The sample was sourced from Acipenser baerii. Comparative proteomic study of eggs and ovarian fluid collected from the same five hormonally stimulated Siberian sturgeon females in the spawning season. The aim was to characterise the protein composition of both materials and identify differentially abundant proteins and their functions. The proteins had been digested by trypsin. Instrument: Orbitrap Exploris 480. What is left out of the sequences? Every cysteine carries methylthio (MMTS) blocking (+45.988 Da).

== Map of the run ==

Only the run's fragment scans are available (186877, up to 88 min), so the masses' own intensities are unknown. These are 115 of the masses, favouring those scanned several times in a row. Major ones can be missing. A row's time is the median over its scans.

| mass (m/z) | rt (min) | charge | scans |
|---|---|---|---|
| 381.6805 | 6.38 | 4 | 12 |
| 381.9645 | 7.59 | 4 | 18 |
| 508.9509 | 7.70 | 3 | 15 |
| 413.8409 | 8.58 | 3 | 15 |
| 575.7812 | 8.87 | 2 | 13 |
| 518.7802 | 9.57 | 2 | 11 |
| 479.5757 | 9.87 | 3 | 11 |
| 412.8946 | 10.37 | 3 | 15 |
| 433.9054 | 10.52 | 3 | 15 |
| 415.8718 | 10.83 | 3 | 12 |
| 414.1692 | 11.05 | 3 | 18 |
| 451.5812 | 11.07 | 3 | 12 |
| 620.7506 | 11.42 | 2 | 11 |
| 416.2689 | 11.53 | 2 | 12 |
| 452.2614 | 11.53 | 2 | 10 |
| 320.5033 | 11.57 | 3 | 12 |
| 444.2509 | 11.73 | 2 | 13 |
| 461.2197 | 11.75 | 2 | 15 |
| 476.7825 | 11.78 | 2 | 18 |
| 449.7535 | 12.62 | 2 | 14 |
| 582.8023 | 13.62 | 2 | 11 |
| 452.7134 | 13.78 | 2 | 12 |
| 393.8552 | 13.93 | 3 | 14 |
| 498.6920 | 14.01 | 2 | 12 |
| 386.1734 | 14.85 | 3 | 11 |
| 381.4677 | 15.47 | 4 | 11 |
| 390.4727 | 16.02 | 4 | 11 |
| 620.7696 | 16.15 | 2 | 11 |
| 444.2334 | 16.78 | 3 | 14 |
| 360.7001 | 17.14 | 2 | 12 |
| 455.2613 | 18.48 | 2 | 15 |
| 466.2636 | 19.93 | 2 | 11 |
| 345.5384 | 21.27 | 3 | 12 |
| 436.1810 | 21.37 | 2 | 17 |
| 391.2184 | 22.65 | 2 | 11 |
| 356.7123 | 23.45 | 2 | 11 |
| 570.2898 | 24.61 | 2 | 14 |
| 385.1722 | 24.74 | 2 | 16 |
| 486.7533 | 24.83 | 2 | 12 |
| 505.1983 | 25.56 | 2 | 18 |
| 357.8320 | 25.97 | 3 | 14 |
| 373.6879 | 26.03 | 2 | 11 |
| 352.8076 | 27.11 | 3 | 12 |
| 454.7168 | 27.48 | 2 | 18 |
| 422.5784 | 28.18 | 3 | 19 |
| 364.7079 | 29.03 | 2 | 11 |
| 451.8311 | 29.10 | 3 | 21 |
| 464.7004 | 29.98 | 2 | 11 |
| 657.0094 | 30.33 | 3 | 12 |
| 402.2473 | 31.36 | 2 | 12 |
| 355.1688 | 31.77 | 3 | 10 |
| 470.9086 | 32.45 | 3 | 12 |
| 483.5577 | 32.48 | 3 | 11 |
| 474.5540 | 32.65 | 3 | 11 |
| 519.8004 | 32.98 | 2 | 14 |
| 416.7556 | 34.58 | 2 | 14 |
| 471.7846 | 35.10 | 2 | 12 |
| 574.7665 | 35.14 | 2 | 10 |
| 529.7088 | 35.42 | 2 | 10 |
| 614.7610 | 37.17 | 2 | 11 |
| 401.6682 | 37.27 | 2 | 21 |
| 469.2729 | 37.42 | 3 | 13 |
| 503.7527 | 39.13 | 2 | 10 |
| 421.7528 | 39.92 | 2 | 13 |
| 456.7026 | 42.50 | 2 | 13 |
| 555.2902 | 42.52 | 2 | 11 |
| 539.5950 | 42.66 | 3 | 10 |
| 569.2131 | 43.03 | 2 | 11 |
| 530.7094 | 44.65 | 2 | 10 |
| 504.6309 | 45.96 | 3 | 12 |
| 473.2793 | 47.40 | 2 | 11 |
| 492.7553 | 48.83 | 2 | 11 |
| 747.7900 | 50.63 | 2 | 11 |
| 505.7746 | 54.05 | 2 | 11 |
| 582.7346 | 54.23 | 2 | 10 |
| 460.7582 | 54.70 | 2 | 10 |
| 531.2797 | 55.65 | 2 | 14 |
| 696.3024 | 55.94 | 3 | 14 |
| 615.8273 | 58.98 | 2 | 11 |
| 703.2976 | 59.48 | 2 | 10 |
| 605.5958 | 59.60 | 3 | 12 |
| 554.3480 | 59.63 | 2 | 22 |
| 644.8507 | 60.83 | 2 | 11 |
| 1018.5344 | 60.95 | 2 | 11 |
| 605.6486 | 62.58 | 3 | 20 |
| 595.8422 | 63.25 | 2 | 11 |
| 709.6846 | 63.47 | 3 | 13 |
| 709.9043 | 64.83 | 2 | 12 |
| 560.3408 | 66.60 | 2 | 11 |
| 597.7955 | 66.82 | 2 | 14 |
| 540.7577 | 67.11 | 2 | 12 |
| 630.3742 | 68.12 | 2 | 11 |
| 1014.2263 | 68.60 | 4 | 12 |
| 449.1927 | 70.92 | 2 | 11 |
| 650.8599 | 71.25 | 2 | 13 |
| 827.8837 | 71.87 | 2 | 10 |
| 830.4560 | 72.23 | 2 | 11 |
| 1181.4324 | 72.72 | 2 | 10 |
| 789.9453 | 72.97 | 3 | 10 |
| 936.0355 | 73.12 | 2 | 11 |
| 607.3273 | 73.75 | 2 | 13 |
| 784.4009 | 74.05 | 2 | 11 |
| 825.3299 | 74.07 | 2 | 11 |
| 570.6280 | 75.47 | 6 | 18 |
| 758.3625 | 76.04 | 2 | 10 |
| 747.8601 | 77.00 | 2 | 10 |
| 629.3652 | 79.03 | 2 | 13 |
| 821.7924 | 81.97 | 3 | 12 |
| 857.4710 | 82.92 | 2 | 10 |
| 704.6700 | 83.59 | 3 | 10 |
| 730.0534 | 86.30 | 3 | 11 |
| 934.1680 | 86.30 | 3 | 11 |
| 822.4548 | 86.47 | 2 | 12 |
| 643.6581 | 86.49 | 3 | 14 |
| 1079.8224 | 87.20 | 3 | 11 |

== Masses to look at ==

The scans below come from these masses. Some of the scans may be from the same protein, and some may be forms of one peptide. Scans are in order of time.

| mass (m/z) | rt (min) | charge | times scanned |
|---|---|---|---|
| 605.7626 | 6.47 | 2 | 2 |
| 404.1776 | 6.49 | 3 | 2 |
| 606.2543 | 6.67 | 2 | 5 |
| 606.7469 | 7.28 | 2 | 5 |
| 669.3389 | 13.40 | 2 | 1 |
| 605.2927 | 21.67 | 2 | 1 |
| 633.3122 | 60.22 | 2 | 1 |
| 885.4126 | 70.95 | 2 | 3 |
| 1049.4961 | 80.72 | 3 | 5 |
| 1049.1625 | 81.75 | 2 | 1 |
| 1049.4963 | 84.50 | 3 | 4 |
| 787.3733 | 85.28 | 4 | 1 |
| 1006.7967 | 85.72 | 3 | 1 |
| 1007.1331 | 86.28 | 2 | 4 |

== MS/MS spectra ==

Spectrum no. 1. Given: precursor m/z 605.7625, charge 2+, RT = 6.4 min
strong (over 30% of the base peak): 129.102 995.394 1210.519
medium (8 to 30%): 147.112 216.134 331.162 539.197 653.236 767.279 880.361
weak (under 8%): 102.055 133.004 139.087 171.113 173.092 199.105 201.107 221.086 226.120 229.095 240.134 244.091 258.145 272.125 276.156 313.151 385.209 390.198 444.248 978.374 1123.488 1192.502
Peak assignments: 147.112 is y1 +K; 276.156 is y2 +E; 390.198 is y3 +N; 539.197 is y4 +C; 653.236 is y5 +N; 767.279 is y6 +N; 880.361 is y7 +L; 995.394 is y8 +D; 1123.488 is y9 +K; 216.134 is b2 +SK; 331.162 is b3 +D; 444.248 is b4 +L; 129.102 is y1-H2O; 258.145 is y2-H2O; 978.374 is y8-NH3; 199.105 is b2-NH3; 313.151 is b3-H2O; 1210.519 is precursor; 229.095 is internal NN; 244.091 is internal NE; 102.055 is E immonium
Possible sequences: {"SKDLNNCNEK": "99%"}
Source protein: Vitellogenin (E1AW13, Acipenser baerii)

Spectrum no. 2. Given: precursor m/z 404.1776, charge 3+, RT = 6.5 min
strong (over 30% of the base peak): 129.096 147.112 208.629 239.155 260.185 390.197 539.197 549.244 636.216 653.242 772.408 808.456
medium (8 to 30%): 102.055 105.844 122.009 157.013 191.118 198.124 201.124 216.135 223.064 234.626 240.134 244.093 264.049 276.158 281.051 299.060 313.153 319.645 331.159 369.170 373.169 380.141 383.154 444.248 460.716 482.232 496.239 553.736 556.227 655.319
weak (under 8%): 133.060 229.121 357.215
The same neutral mass as scan 1, in a different charge state and at about the same time. Recurring here: that scan's b2, b3, b4, y1, y2, y3, y4 and y5.
Peak assignments: 147.112 is y1 +K; 276.158 is y2 +E; 390.197 is y3 +N; 539.197 is y4 +C; 653.242 is y5 +N; 216.135 is b2 +SK; 331.159 is b3 +D; 444.248 is b4 +L; 373.169 is y3-NH3; 636.216 is y5-NH3; 553.736 is y9-NH3++; 198.124 is b2-H2O; 313.153 is b3-H2O; 357.215 is internal KDL; 102.055 is E immonium
Possible sequences: {"SKDLNNCNEK": "99%"}
Source protein: Vitellogenin (E1AW13, Acipenser baerii)

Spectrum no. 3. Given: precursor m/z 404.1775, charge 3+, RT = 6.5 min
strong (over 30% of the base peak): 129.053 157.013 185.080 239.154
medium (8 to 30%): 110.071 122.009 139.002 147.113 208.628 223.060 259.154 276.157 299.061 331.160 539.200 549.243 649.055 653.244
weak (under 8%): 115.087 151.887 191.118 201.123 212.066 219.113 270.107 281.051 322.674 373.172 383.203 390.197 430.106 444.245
Same neutral mass as scan 1, at another charge and at about the same time. Recurring here: that scan's b3, b4, y1, y2, y3, y4 and y5.
Peak assignments: 147.113 is y1 +K; 276.157 is y2 +E; 390.197 is y3 +N; 539.200 is y4 +C; 270.107 is y4++; 653.244 is y5 +N; 331.160 is b3 +SKD; 444.245 is b4 +L; 373.172 is y3-NH3
Possible sequences: {"SKDLNNCNEK": "99%"}
Source protein: Vitellogenin (E1AW13, Acipenser baerii)

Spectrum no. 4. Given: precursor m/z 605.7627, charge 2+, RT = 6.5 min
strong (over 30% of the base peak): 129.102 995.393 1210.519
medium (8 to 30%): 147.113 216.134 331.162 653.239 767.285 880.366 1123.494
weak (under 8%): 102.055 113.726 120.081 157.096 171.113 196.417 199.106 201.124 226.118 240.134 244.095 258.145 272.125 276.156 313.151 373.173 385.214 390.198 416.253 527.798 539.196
Same neutral mass as scan 2, at another charge and at about the same time. Shared peaks include that scan's b2, b3, y1, y2, y3, y4 and y5.
Peak assignments: 147.113 is y1 +K; 276.156 is y2 +E; 390.198 is y3 +N; 539.196 is y4 +C; 653.239 is y5 +N; 767.285 is y6 +N; 880.366 is y7 +L; 995.393 is y8 +D; 1123.494 is y9 +K; 216.134 is b2 +SK; 331.162 is b3 +D; 129.102 is y1-H2O; 258.145 is y2-H2O; 373.173 is y3-NH3; 199.106 is b2-NH3; 313.151 is b3-H2O; 1210.519 is precursor; 244.095 is internal NE; 102.055 is E immonium
Possible sequences: {"SKDLNNCNEK": "99%"}
Source protein: Vitellogenin (E1AW13, Acipenser baerii)

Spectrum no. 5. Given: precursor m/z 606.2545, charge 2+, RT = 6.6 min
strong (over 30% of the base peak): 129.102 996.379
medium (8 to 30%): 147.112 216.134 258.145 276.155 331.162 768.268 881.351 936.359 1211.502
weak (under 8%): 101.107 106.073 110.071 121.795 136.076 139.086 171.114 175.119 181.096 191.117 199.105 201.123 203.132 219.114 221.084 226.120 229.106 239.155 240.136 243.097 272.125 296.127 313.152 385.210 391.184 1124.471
Peak assignments: 147.112 is y1 +K; 276.155 is y2 +E; 391.184 is y3 +D; 768.268 is y6 +NNC; 881.351 is y7 +L; 996.379 is y8 +D; 1124.471 is y9 +K; 216.134 is b2 +SK; 331.162 is b3 +D; 936.359 is b8; 129.102 is y1-H2O; 258.145 is y2-H2O; 199.105 is b2-NH3; 313.152 is b3-H2O; 1211.502 is precursor; 101.107 is K immonium
Possible sequences: {"SKDLNNCDEK": "99%"}
Source protein: Vitellogenin (E1AW13, Acipenser baerii) (or a close relative)

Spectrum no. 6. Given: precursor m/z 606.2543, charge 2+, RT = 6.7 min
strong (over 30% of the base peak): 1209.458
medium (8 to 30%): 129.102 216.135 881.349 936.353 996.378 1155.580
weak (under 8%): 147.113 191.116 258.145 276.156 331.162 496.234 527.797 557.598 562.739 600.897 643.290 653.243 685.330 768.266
Same precursor as scan 5 and at about the same time. The peaks in common include scan 5's b2, b3, b8, y1, y2, y6, y7 and y8.
Peak assignments: 147.113 is y1 +K; 276.156 is y2 +E; 768.266 is y6; 881.349 is y7 +L; 996.378 is y8 +D; 562.739 is y9++ +K; 216.135 is b2 +SK; 331.162 is b3 +D; 936.353 is b8; 129.102 is y1-H2O; 258.145 is y2-H2O
Possible sequences: {"SKDLNNCDEK": "99%"}
Source protein: Vitellogenin (E1AW13, Acipenser baerii) (or a close relative)

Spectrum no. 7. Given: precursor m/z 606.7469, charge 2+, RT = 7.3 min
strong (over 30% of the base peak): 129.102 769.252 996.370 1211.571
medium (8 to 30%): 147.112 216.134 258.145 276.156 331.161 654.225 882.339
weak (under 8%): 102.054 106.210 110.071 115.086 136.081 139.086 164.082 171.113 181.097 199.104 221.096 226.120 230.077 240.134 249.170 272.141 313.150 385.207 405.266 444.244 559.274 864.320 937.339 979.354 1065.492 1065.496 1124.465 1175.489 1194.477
Against scan 5, this peptide measures about 0.98 Da heavier. Recurring here: scan 5's b2, b3, y1 and y2. Shifted by that mass: scan 5's b8 to 937.339, y6 to 769.252, y7 to 882.339.
Peak assignments: 147.112 is y1 +K; 276.156 is y2 +E; 654.225 is y5 +NCD; 769.252 is y6 +N[Deamidated]; 882.339 is y7 +L; 216.134 is b2 +SK; 331.161 is b3 +D; 444.244 is b4 +L; 559.274 is b5 +N[Deamidated]; 937.339 is b8 +NCD; 129.102 is y1-H2O; 258.145 is y2-H2O; 864.320 is y7-H2O; 979.354 is y8-H2O; 199.104 is b2-NH3; 313.150 is b3-H2O; 102.054 is E immonium
Possible sequences: {"SKDLN[Deamidated]NCDEK": "99%"}
Source protein: Vitellogenin (E1AW13, Acipenser baerii) (or a close relative)

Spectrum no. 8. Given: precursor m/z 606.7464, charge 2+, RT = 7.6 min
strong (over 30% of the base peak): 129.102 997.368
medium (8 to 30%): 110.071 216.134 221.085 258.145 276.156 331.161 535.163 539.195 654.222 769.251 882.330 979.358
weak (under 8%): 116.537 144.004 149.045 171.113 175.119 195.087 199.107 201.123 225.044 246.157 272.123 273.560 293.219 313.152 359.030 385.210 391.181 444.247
The same precursor as scan 7 and at about the same time. Shared peaks include that scan's b2, b3, b4, y2, y5, y6 and y7.
Peak assignments: 276.156 is y2 +EK; 391.181 is y3 +D; 654.222 is y5 +NC; 769.251 is y6 +N[Deamidated]; 882.330 is y7 +L; 997.368 is y8 +D; 216.134 is b2 +SK; 331.161 is b3 +D; 444.247 is b4 +L; 129.102 is y1-H2O; 258.145 is y2-H2O; 979.358 is y8-H2O; 199.107 is b2-NH3; 313.152 is b3-H2O
Possible sequences: {"SKDLN[Deamidated]NCDEK": "98%"}
Source protein: Vitellogenin (E1AW13, Acipenser baerii) (or a close relative)

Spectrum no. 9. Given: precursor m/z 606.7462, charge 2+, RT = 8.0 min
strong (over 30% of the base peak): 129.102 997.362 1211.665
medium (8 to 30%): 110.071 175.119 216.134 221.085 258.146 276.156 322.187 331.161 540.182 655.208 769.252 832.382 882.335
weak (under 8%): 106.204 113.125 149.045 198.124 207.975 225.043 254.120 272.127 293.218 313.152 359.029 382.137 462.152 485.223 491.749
The same precursor as scan 8 and at about the same time. A modification may sit on another residue here, which would move the fragments between the two sites. The peaks in common include that scan's b2, b3, y2, y6, y7 and y8.
Peak assignments: 276.156 is y2 +EK; 540.182 is y4 +CD; 655.208 is y5 +N[Deamidated]; 769.252 is y6 +N; 882.335 is y7 +L; 997.362 is y8 +D; 216.134 is b2 +SK; 331.161 is b3 +D; 129.102 is y1-H2O; 258.146 is y2-H2O; 198.124 is b2-H2O; 313.152 is b3-H2O
Possible sequences: {"SKDLNN[Deamidated]CDEK": "98%"}
Source protein: Vitellogenin (E1AW13, Acipenser baerii) (or a close relative)

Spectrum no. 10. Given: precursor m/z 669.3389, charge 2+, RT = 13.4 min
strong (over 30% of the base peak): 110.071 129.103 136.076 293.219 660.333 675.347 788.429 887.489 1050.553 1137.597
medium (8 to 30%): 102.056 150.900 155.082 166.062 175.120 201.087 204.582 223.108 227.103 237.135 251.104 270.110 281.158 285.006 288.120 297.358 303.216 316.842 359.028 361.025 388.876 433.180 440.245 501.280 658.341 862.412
Peak assignments: 303.216 is y2 +RK; 675.347 is y5 +QED; 788.429 is y6 +I; 887.489 is y7 +V; 1050.553 is y8 +Y; 1137.597 is y9 +S; 201.087 is b2 +EA; 288.120 is b3 +S; 129.103 is y1-H2O; 270.110 is b3-H2O; 433.180 is b4-H2O; 102.056 is a1; 660.333 is precursor-H2O++; 223.108 is internal SY-CO; 251.104 is internal SY; 136.076 is Y immonium
Possible sequences: {"EASYVIQEDRK": "99%"}
Source protein: Vitellogenin (E1AW13, Acipenser baerii)

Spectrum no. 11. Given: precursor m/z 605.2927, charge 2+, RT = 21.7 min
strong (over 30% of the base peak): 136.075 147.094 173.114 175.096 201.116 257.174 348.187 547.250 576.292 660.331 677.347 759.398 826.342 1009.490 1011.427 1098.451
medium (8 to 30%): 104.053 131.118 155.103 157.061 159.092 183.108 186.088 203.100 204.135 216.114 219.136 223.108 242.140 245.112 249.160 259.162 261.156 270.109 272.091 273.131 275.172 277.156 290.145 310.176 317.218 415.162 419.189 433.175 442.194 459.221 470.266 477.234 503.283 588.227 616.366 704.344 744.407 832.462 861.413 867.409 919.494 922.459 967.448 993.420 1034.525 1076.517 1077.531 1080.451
Relative to scan 10, the neutral mass is about 128.09 Da lighter. Moved by the same mass: scan 10's y5 to 547.250 (y4 here), y6 to 660.331 (y5 here), y7 to 759.398 (y6 here), y8 to 922.459 (y7 here), y9 to 1009.490 (y8 here).
Peak assignments: 290.145 is y2 +DR; 419.189 is y3 +E; 547.250 is y4 +Q; 660.331 is y5 +I; 759.398 is y6 +V; 922.459 is y7 +Y; 1009.490 is y8 +S; 270.109 is b3-H2O; 433.175 is b4-H2O; 136.075 is Y immonium
Possible sequences: {"EASYVIQEDR": "99%"}
Source protein: Vitellogenin (E1AW13, Acipenser baerii)

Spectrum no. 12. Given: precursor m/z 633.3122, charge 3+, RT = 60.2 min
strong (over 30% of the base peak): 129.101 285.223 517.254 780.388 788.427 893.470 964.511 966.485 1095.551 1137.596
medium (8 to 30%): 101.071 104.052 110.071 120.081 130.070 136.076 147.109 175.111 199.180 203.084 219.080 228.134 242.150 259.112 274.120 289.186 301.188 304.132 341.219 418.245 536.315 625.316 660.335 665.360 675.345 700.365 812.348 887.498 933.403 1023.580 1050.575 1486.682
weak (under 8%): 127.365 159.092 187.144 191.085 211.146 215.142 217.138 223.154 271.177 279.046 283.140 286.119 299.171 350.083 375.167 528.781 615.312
Compared with scan 10, this peptide measures about 560.25 Da heavier. Recurring here: that scan's y5, y6, y7, y8 and y9.
Peak assignments: 418.245 is y3 +DRK; 675.345 is y5 +QE; 788.427 is y6 +I; 887.498 is y7 +V; 1050.575 is y8 +Y; 1137.596 is y9 +S; 1486.682 is y12 +CEA; 242.150 is b3 +GIA; 299.171 is b4 +G; 129.101 is y1-H2O; 660.335 is y11-H2O++; 271.177 is a4; 101.071 is Q immonium; 136.076 is Y immonium
Possible sequences: {"GIAGICEASYVIQEDRK": "99%"}
Source protein: Vitellogenin (E1AW13, Acipenser baerii)

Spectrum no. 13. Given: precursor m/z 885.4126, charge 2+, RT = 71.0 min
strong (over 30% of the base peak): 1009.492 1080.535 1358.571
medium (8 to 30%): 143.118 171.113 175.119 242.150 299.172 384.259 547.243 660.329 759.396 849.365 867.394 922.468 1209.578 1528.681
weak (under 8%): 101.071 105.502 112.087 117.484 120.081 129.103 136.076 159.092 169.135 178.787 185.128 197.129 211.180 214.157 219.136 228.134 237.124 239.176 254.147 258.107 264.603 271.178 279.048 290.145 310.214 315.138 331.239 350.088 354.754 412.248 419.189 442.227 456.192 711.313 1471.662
Relative to scan 12, the neutral mass is about 128.10 Da lighter. The peaks in common include that scan's b3 and b4. Moved by the same mass: scan 12's y3 to 290.145 (y2 here), y5 to 547.243 (y4 here), y6 to 660.329 (y5 here), y7 to 759.396 (y6 here), y8 to 922.468 (y7 here).
Peak assignments: 175.119 is y1 +R; 290.145 is y2 +D; 419.189 is y3 +E; 547.243 is y4 +Q; 660.329 is y5 +I; 759.396 is y6 +V; 922.468 is y7 +Y; 1009.492 is y8 +S; 1080.535 is y9 +A; 1209.578 is y10 +E; 1358.571 is y11 +C; 1471.662 is y12 +I; 1528.681 is y13 +G; 171.113 is b2 +GI; 242.150 is b3 +A; 299.172 is b4 +G; 412.248 is b5 +I; 143.118 is a2; 214.157 is a3; 271.178 is a4; 384.259 is a5; 185.128 is internal IA; 258.107 is internal QE; 279.048 is internal CE; 101.071 is Q immonium; 112.087 is R-NH3 immonium; 136.076 is Y immonium
Possible sequences: {"GIAGICEASYVIQEDR": "99%"}
Source protein: Vitellogenin (E1AW13, Acipenser baerii)

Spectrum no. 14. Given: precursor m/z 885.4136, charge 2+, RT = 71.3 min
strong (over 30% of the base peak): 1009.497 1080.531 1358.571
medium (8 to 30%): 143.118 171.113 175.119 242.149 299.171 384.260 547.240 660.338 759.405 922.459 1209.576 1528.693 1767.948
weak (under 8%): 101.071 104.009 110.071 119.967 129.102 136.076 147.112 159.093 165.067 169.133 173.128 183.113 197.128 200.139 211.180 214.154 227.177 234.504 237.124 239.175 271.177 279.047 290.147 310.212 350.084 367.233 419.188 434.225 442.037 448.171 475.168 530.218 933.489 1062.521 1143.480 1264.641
Same precursor as scan 13 and at about the same time. Recurring here: scan 13's y5, y6, y7, y8, y9, y10, y11 and y13.
Peak assignments: 175.119 is y1 +R; 290.147 is y2 +D; 419.188 is y3 +E; 547.240 is y4 +Q; 660.338 is y5 +I; 759.405 is y6 +V; 922.459 is y7 +Y; 1009.497 is y8 +S; 1080.531 is y9 +A; 1209.576 is y10 +E; 1358.571 is y11 +C; 1528.693 is y13 +GI; 171.113 is b2 +GI; 242.149 is b3 +A; 299.171 is b4 +G; 530.218 is y4-NH3; 1062.521 is y9-H2O; 143.118 is a2; 214.154 is a3; 271.177 is a4; 279.047 is internal CE; 350.084 is internal CEA; 101.071 is Q immonium; 136.076 is Y immonium
Possible sequences: {"GIAGICEASYVIQEDR": "99%"}
Source protein: Vitellogenin (E1AW13, Acipenser baerii)

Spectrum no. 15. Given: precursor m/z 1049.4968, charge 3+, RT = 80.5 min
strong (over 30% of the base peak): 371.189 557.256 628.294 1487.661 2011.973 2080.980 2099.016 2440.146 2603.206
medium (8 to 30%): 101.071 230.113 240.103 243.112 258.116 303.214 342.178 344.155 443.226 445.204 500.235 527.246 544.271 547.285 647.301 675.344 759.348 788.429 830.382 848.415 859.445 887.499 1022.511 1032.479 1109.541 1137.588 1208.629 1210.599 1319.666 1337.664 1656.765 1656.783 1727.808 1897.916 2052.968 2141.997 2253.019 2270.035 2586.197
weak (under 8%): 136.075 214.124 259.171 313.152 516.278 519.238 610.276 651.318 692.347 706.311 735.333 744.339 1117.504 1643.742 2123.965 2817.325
Relative to scan 12, the neutral mass is about 1248.55 Da heavier. Recurring here: that scan's y5, y6, y7 and y9.
Peak assignments: 303.214 is y2 +RK; 547.285 is y4 +ED; 675.344 is y5 +Q; 788.429 is y6 +I; 887.499 is y7 +V; 1137.588 is y9 +SY; 1208.629 is y10 +A; 1337.664 is y11 +E; 1656.765 is y14 +GIC; 1727.808 is y15 +A; 1897.916 is y17 +GI; 2141.997 is y19 +EN[Deamidated]; 2270.035 is y20 +Q; 2440.146 is y22 +GL; 2603.206 is y23 +Y; 445.204 is b4; 544.271 is b5 +V; 1319.666 is y11-H2O; 735.333 is y12-NH3++; 2123.965 is y19-H2O; 2253.019 is y20-NH3; 2586.197 is y23-NH3; 313.152 is b3-H2O; 527.246 is b5-NH3; 1117.504 is b10-NH3; 516.278 is a5; 342.178 is internal QNV; 344.155 is internal TQN; 443.226 is internal TQNV; 101.071 is Q immonium; 136.075 is Y immonium
Possible sequences: {"TTQNVYGLQEN[Deamidated]GIAGICEASYVIQEDRK": "98%"}
Source protein: Vitellogenin (E1AW13, Acipenser baerii)

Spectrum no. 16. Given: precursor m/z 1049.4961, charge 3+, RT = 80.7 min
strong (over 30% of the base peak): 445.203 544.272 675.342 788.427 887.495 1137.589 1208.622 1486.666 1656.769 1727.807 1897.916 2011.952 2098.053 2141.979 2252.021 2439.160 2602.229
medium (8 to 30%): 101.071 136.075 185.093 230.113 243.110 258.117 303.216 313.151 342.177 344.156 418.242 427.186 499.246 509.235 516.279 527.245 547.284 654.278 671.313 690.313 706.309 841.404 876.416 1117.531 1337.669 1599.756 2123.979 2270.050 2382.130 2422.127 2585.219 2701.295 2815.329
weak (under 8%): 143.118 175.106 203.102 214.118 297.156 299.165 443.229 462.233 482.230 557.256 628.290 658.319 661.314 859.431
The same precursor as scan 15 and at about the same time. Recurring here: scan 15's y9, y10, y11, y14, y15, y17, y19 and y20.
Peak assignments: 303.216 is y2 +RK; 418.242 is y3 +D; 547.284 is y4 +E; 675.342 is y5 +Q; 788.427 is y6 +I; 887.495 is y7 +V; 1137.589 is y9 +SY; 1208.622 is y10 +A; 1337.669 is y11 +E; 1486.666 is y12 +C; 1599.756 is y13 +I; 1656.769 is y14 +G; 1727.807 is y15 +A; 1897.916 is y17 +GI; 2141.979 is y19 +EN[Deamidated]; 2270.050 is y20 +Q; 203.102 is b2 +TT; 445.203 is b4 +QN; 544.272 is b5 +V; 658.319 is y5-NH3; 2123.979 is y19-H2O; 2252.021 is y20-H2O; 2422.127 is y22-H2O; 2585.219 is y23-H2O; 185.093 is b2-H2O; 313.151 is b3-H2O; 527.245 is b5-NH3; 690.313 is b6-NH3; 859.431 is b8-H2O; 175.106 is a2; 516.279 is a5; 214.118 is internal NV; 230.113 is internal TQ; 243.110 is internal QN; 342.177 is internal QNV; 344.156 is internal TQN; 462.233 is internal YGLQ; 101.071 is Q immonium; 136.075 is Y immonium
Possible sequences: {"TTQNVYGLQEN[Deamidated]GIAGICEASYVIQEDRK": "60%", "TTQNVYGLQENGIAGICEASYVIQEDRK selected as M+1": "30%"}
Deamidation and a 13C precursor both add about 1 Da.
Source protein: Vitellogenin (E1AW13, Acipenser baerii)

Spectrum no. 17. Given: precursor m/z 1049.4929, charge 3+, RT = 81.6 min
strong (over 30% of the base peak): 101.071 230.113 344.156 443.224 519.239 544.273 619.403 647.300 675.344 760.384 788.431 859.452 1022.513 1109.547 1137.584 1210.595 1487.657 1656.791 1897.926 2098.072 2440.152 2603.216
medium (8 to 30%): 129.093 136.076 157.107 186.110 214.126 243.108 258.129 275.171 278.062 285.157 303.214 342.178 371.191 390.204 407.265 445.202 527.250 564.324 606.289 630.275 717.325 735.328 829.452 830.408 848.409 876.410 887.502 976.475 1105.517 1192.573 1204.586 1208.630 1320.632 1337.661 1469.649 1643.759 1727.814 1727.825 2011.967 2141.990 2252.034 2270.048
The same precursor as scan 15. The peaks in common include scan 15's y11, y14, y15, y17, y19, y20, y22 and y23.
Peak assignments: 303.214 is y2 +RK; 675.344 is y5 +QED; 788.431 is y6 +I; 887.502 is y7 +V; 1137.584 is y9 +SY; 1208.630 is y10 +A; 1337.661 is y11 +E; 1656.791 is y14 +GIC; 1727.814 is y15 +A; 1897.926 is y17 +GI; 2141.990 is y19 +EN[Deamidated]; 2270.048 is y20 +Q; 2440.152 is y22 +GL; 2603.216 is y23 +Y; 445.202 is b4; 544.273 is b5 +V; 1320.632 is y11-NH3; 1469.649 is y12-NH3; 735.328 is y12-NH3++; 2252.034 is y20-H2O; 527.250 is b5-NH3; 342.178 is internal QNV; 344.156 is internal TQN; 371.191 is internal LQE; 443.224 is internal TQNV; 101.071 is Q immonium; 136.076 is Y immonium
Possible sequences: {"TTQNVYGLQEN[Deamidated]GIAGICEASYVIQEDRK": "95%"}
Source protein: Vitellogenin (E1AW13, Acipenser baerii)

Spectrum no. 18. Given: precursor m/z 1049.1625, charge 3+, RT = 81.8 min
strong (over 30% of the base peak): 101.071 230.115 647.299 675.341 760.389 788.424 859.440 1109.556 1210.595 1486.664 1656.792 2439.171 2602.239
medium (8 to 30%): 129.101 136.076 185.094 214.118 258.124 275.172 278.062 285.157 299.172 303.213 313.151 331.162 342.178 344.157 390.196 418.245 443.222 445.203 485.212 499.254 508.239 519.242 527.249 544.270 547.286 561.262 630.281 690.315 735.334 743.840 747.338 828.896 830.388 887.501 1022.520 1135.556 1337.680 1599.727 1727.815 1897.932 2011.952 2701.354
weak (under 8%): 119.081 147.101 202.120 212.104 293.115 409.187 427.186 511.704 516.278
Against scan 17, the neutral mass is about 0.99 Da lighter. Shared peaks include that scan's y2, y5, y6, y7, y11, y14, y15 and y17. Moved by the same mass: scan 17's y22 to 2439.171, y23 to 2602.239.
Peak assignments: 303.213 is y2 +RK; 418.245 is y3 +D; 547.286 is y4 +E; 675.341 is y5 +Q; 788.424 is y6 +I; 887.501 is y7 +V; 1337.680 is y11; 1486.664 is y12 +C; 743.840 is y12++; 1599.727 is y13 +I; 1656.792 is y14 +G; 828.896 is y14++; 1727.815 is y15 +A; 1897.932 is y17 +GI; 2011.952 is y18 +N; 2439.171 is y22; 2602.239 is y23 +Y; 331.162 is b3 +TTQ; 445.203 is b4 +N; 544.270 is b5 +V; 129.101 is y1-H2O; 735.334 is y12-NH3++; 185.094 is b2-H2O; 313.151 is b3-H2O; 427.186 is b4-H2O; 527.249 is b5-NH3; 690.315 is b6-NH3; 747.338 is b7-NH3; 859.440 is b8-H2O; 516.278 is a5; 202.120 is internal TQ-CO; 212.104 is internal TQ-H2O; 214.118 is internal NV; 230.115 is internal TQ; 285.157 is internal NGI; 299.172 is internal GLQ; 342.178 is internal QNV; 344.157 is internal TQN; 101.071 is Q immonium; 136.076 is Y immonium
Possible sequences: {"TTQNVYGLQENGIAGICEASYVIQEDRK": "90%"}
Source protein: Vitellogenin (E1AW13, Acipenser baerii)

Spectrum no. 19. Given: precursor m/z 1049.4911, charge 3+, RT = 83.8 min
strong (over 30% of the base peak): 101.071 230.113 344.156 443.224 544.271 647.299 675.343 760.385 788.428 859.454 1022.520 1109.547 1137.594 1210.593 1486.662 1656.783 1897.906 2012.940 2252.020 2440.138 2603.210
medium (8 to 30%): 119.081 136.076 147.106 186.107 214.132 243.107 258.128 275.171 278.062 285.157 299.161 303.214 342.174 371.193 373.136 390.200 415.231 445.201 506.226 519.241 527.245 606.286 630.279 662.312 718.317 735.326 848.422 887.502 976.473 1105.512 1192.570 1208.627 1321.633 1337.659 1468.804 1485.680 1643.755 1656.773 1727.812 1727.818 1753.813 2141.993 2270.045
Same precursor as scan 17, but 2 min later. Shared peaks include scan 17's y11, y14, y15, y17, y19, y20, y22 and y23.
Peak assignments: 303.214 is y2 +RK; 675.343 is y5 +QED; 788.428 is y6 +I; 887.502 is y7 +V; 1137.594 is y9 +SY; 1208.627 is y10 +A; 1337.659 is y11 +E; 1486.662 is y12 +C; 1656.773 is y14 +GI; 1727.812 is y15 +A; 1897.906 is y17 +GI; 2012.940 is y18 +N[Deamidated]; 2141.993 is y19 +E; 2270.045 is y20 +Q; 2440.138 is y22 +GL; 2603.210 is y23 +Y; 445.201 is b4; 544.271 is b5 +V; 735.326 is y12-NH3++; 2252.020 is y20-H2O; 527.245 is b5-NH3; 230.113 is internal TQ; 243.107 is internal QN; 342.174 is internal QNV; 344.156 is internal TQN; 371.193 is internal LQE; 373.136 is internal QEN[Deamidated]; 443.224 is internal TQNV; 101.071 is Q immonium; 136.076 is Y immonium
Possible sequences: {"TTQNVYGLQEN[Deamidated]GIAGICEASYVIQEDRK": "95%"}
Source protein: Vitellogenin (E1AW13, Acipenser baerii)

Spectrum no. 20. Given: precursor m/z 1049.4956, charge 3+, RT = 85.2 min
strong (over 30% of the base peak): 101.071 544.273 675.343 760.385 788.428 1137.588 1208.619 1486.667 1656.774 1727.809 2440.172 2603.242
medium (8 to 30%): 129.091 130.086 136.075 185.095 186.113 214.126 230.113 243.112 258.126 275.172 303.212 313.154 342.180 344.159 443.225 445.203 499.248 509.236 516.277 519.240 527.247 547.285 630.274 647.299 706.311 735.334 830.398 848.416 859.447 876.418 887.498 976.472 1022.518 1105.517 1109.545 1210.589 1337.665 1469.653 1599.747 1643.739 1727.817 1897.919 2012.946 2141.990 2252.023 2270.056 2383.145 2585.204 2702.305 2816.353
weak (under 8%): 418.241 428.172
The same precursor as scan 15, but 5 min later. Shared peaks include scan 15's y11, y14, y15, y17, y19, y20, y22 and y23.
Peak assignments: 303.212 is y2 +RK; 418.241 is y3 +D; 547.285 is y4 +E; 675.343 is y5 +Q; 788.428 is y6 +I; 887.498 is y7 +V; 1137.588 is y9 +SY; 1208.619 is y10 +A; 1337.665 is y11 +E; 1486.667 is y12 +C; 1599.747 is y13 +I; 1656.774 is y14 +G; 1727.809 is y15 +A; 1897.919 is y17 +GI; 2012.946 is y18 +N[Deamidated]; 2141.990 is y19 +E; 2270.056 is y20 +Q; 2383.145 is y21 +L; 2440.172 is y22 +G; 2603.242 is y23 +Y; 2702.305 is y24 +V; 2816.353 is y25 +N; 445.203 is b4; 544.273 is b5 +V; 130.086 is y1-NH3; 1469.653 is y12-NH3; 735.334 is y12-NH3++; 2252.023 is y20-H2O; 2585.204 is y23-H2O; 185.095 is b2-H2O; 313.154 is b3-H2O; 428.172 is b4-NH3; 527.247 is b5-NH3; 859.447 is b8-H2O; 516.277 is a5; 230.113 is internal TQ; 342.180 is internal QNV; 344.159 is internal TQN; 443.225 is internal TQNV; 101.071 is Q immonium; 136.075 is Y immonium
Possible sequences: {"TTQNVYGLQEN[Deamidated]GIAGICEASYVIQEDRK": "98%"}
Source protein: Vitellogenin (E1AW13, Acipenser baerii)

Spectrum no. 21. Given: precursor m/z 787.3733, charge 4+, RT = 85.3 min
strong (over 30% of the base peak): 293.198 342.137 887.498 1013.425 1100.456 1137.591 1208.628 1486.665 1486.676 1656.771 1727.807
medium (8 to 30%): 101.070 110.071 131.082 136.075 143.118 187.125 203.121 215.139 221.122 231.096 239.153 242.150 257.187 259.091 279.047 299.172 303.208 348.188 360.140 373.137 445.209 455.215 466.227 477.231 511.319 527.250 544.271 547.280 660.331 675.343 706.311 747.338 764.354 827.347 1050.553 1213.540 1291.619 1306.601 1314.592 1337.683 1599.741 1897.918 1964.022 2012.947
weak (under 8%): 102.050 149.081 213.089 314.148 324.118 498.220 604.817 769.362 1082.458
The same neutral mass as scan 20, in a different charge state and at about the same time. Recurring here: that scan's y10, y11, y12, y13, y14, y15, y17 and y18.
Peak assignments: 303.208 is y2 +RK; 547.280 is y4 +ED; 675.343 is y5 +Q; 887.498 is y7 +VI; 1050.553 is y8 +Y; 1137.591 is y9 +S; 1208.628 is y10 +A; 604.817 is y10++; 1337.683 is y11 +E; 1486.665 is y12 +C; 1599.741 is y13 +I; 1656.771 is y14 +G; 1727.807 is y15 +A; 1897.918 is y17 +GI; 2012.947 is y18 +N[Deamidated]; 445.209 is b4; 544.271 is b5 +V; 764.354 is b7 +YG; 1306.601 is b12; 660.331 is y11-H2O++; 527.250 is b5-NH3; 747.338 is b7-NH3; 242.150 is internal LQ; 279.047 is internal CE; 299.172 is internal GLQ; 373.137 is internal QEN[Deamidated]; 101.070 is Q immonium; 136.075 is Y immonium
Possible sequences: {"TTQNVYGLQEN[Deamidated]GIAGICEASYVIQEDRK": "85%"}
Source protein: Vitellogenin (E1AW13, Acipenser baerii)

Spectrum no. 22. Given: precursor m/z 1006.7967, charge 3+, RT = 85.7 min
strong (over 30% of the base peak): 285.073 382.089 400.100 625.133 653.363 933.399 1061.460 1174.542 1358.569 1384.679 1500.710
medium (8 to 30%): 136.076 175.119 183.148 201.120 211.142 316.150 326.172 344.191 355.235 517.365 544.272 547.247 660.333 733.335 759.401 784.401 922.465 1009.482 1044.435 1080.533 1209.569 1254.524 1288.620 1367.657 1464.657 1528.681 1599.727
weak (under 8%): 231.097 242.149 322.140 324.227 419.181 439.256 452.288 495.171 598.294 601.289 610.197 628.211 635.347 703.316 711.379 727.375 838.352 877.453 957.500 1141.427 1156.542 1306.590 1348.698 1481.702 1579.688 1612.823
Relative to scan 19, the neutral mass is about 128.08 Da lighter. Shared peaks include scan 19's b5. Moved by the same mass: that scan's y5 to 547.247 (y4 here), y6 to 660.333 (y5 here), y7 to 759.401 (y6 here), y10 to 1080.533 (y9 here), y11 to 1209.569 (y10 here).
Peak assignments: 175.119 is y1 +R; 419.181 is y3 +ED; 547.247 is y4 +Q; 660.333 is y5 +I; 759.401 is y6 +V; 922.465 is y7 +Y; 1009.482 is y8 +S; 1080.533 is y9 +A; 1209.569 is y10 +E; 1358.569 is y11 +C; 1528.681 is y13 +GI; 1599.727 is y14 +A; 1156.542 is y21++; 544.272 is b5; 877.453 is b8 +YGL; 1306.590 is b12; 242.149 is internal GIA; 322.140 is internal ASY; 355.235 is internal IAGI; 136.076 is Y immonium
Possible sequences: {"TTQNVYGLQEN[Deamidated]GIAGICEASYVIQEDR": "85%"}
Source protein: Vitellogenin (E1AW13, Acipenser baerii)

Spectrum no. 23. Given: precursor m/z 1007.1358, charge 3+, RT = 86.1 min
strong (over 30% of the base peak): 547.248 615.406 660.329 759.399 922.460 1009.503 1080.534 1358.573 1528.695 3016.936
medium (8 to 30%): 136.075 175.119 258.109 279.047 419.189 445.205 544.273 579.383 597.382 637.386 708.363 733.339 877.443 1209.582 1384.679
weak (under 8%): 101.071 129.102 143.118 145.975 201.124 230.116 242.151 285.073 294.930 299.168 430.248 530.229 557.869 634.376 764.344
Peak assignments: 175.119 is y1 +R; 419.189 is y3 +ED; 547.248 is y4 +Q; 660.329 is y5 +I; 759.399 is y6 +V; 922.460 is y7 +Y; 1009.503 is y8 +S; 1080.534 is y9 +A; 1209.582 is y10 +E; 1358.573 is y11 +C; 1528.695 is y13 +GI; 445.205 is b4; 544.273 is b5 +V; 877.443 is b8 +YGL; 230.116 is internal TQ; 242.151 is internal LQ; 258.109 is internal QE; 279.047 is internal CE; 101.071 is Q immonium; 136.075 is Y immonium
Possible sequences: {"TTQNVYGLQEN[Deamidated]GIAGICEASYVIQEDR selected as M+1": "65%", "TTQNVYGLQENGIAGICEASYVIQEDR selected as M+2": "20%"}
Deamidation and a 13C precursor both add about 1 Da.
Source protein: Vitellogenin (E1AW13, Acipenser baerii)

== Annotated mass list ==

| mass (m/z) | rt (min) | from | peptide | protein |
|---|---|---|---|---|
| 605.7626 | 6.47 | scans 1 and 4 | SKDLNNCNEK | Vitellogenin (E1AW13) |
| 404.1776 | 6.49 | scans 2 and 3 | SKDLNNCNEK | Vitellogenin (E1AW13) |
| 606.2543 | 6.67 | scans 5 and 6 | SKDLNNCDEK | Vitellogenin (E1AW13) (or a close relative) |
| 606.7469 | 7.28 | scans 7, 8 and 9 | SKDLN[Deamidated]NCDEK | Vitellogenin (E1AW13) (or a close relative) |
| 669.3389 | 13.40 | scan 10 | EASYVIQEDRK | Vitellogenin (E1AW13) |
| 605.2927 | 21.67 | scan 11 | EASYVIQEDR | Vitellogenin (E1AW13) |
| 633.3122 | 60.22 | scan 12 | GIAGICEASYVIQEDRK | Vitellogenin (E1AW13) |
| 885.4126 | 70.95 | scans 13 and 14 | GIAGICEASYVIQEDR | Vitellogenin (E1AW13) |
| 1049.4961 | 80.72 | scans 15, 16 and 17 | TTQNVYGLQEN[Deamidated]GIAGICEASYVIQEDRK | Vitellogenin (E1AW13) |
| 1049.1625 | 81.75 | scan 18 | TTQNVYGLQENGIAGICEASYVIQEDRK | Vitellogenin (E1AW13) |
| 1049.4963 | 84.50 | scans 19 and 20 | TTQNVYGLQEN[Deamidated]GIAGICEASYVIQEDRK | Vitellogenin (E1AW13) |
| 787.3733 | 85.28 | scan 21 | TTQNVYGLQEN[Deamidated]GIAGICEASYVIQEDRK | Vitellogenin (E1AW13) |
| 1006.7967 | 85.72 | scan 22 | TTQNVYGLQEN[Deamidated]GIAGICEASYVIQEDR | Vitellogenin (E1AW13) |
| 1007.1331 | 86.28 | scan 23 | TTQNVYGLQEN[Deamidated]GIAGICEASYVIQEDR selected as M+1 (uncertain) | Vitellogenin (E1AW13) |

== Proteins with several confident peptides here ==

- Scans 1, 2, 3, 4, 5, 6, 7, 8, 9, 10, 11, 12, 13, 14, 15, 16, 17, 18, 19, 20, 21, 22 and 23: 8 peptides of Vitellogenin (E1AW13, Acipenser baerii). These scans cover residues 131-158 and 167-176 of its 1669 residues. 1 of the peptides could also come from a close relative.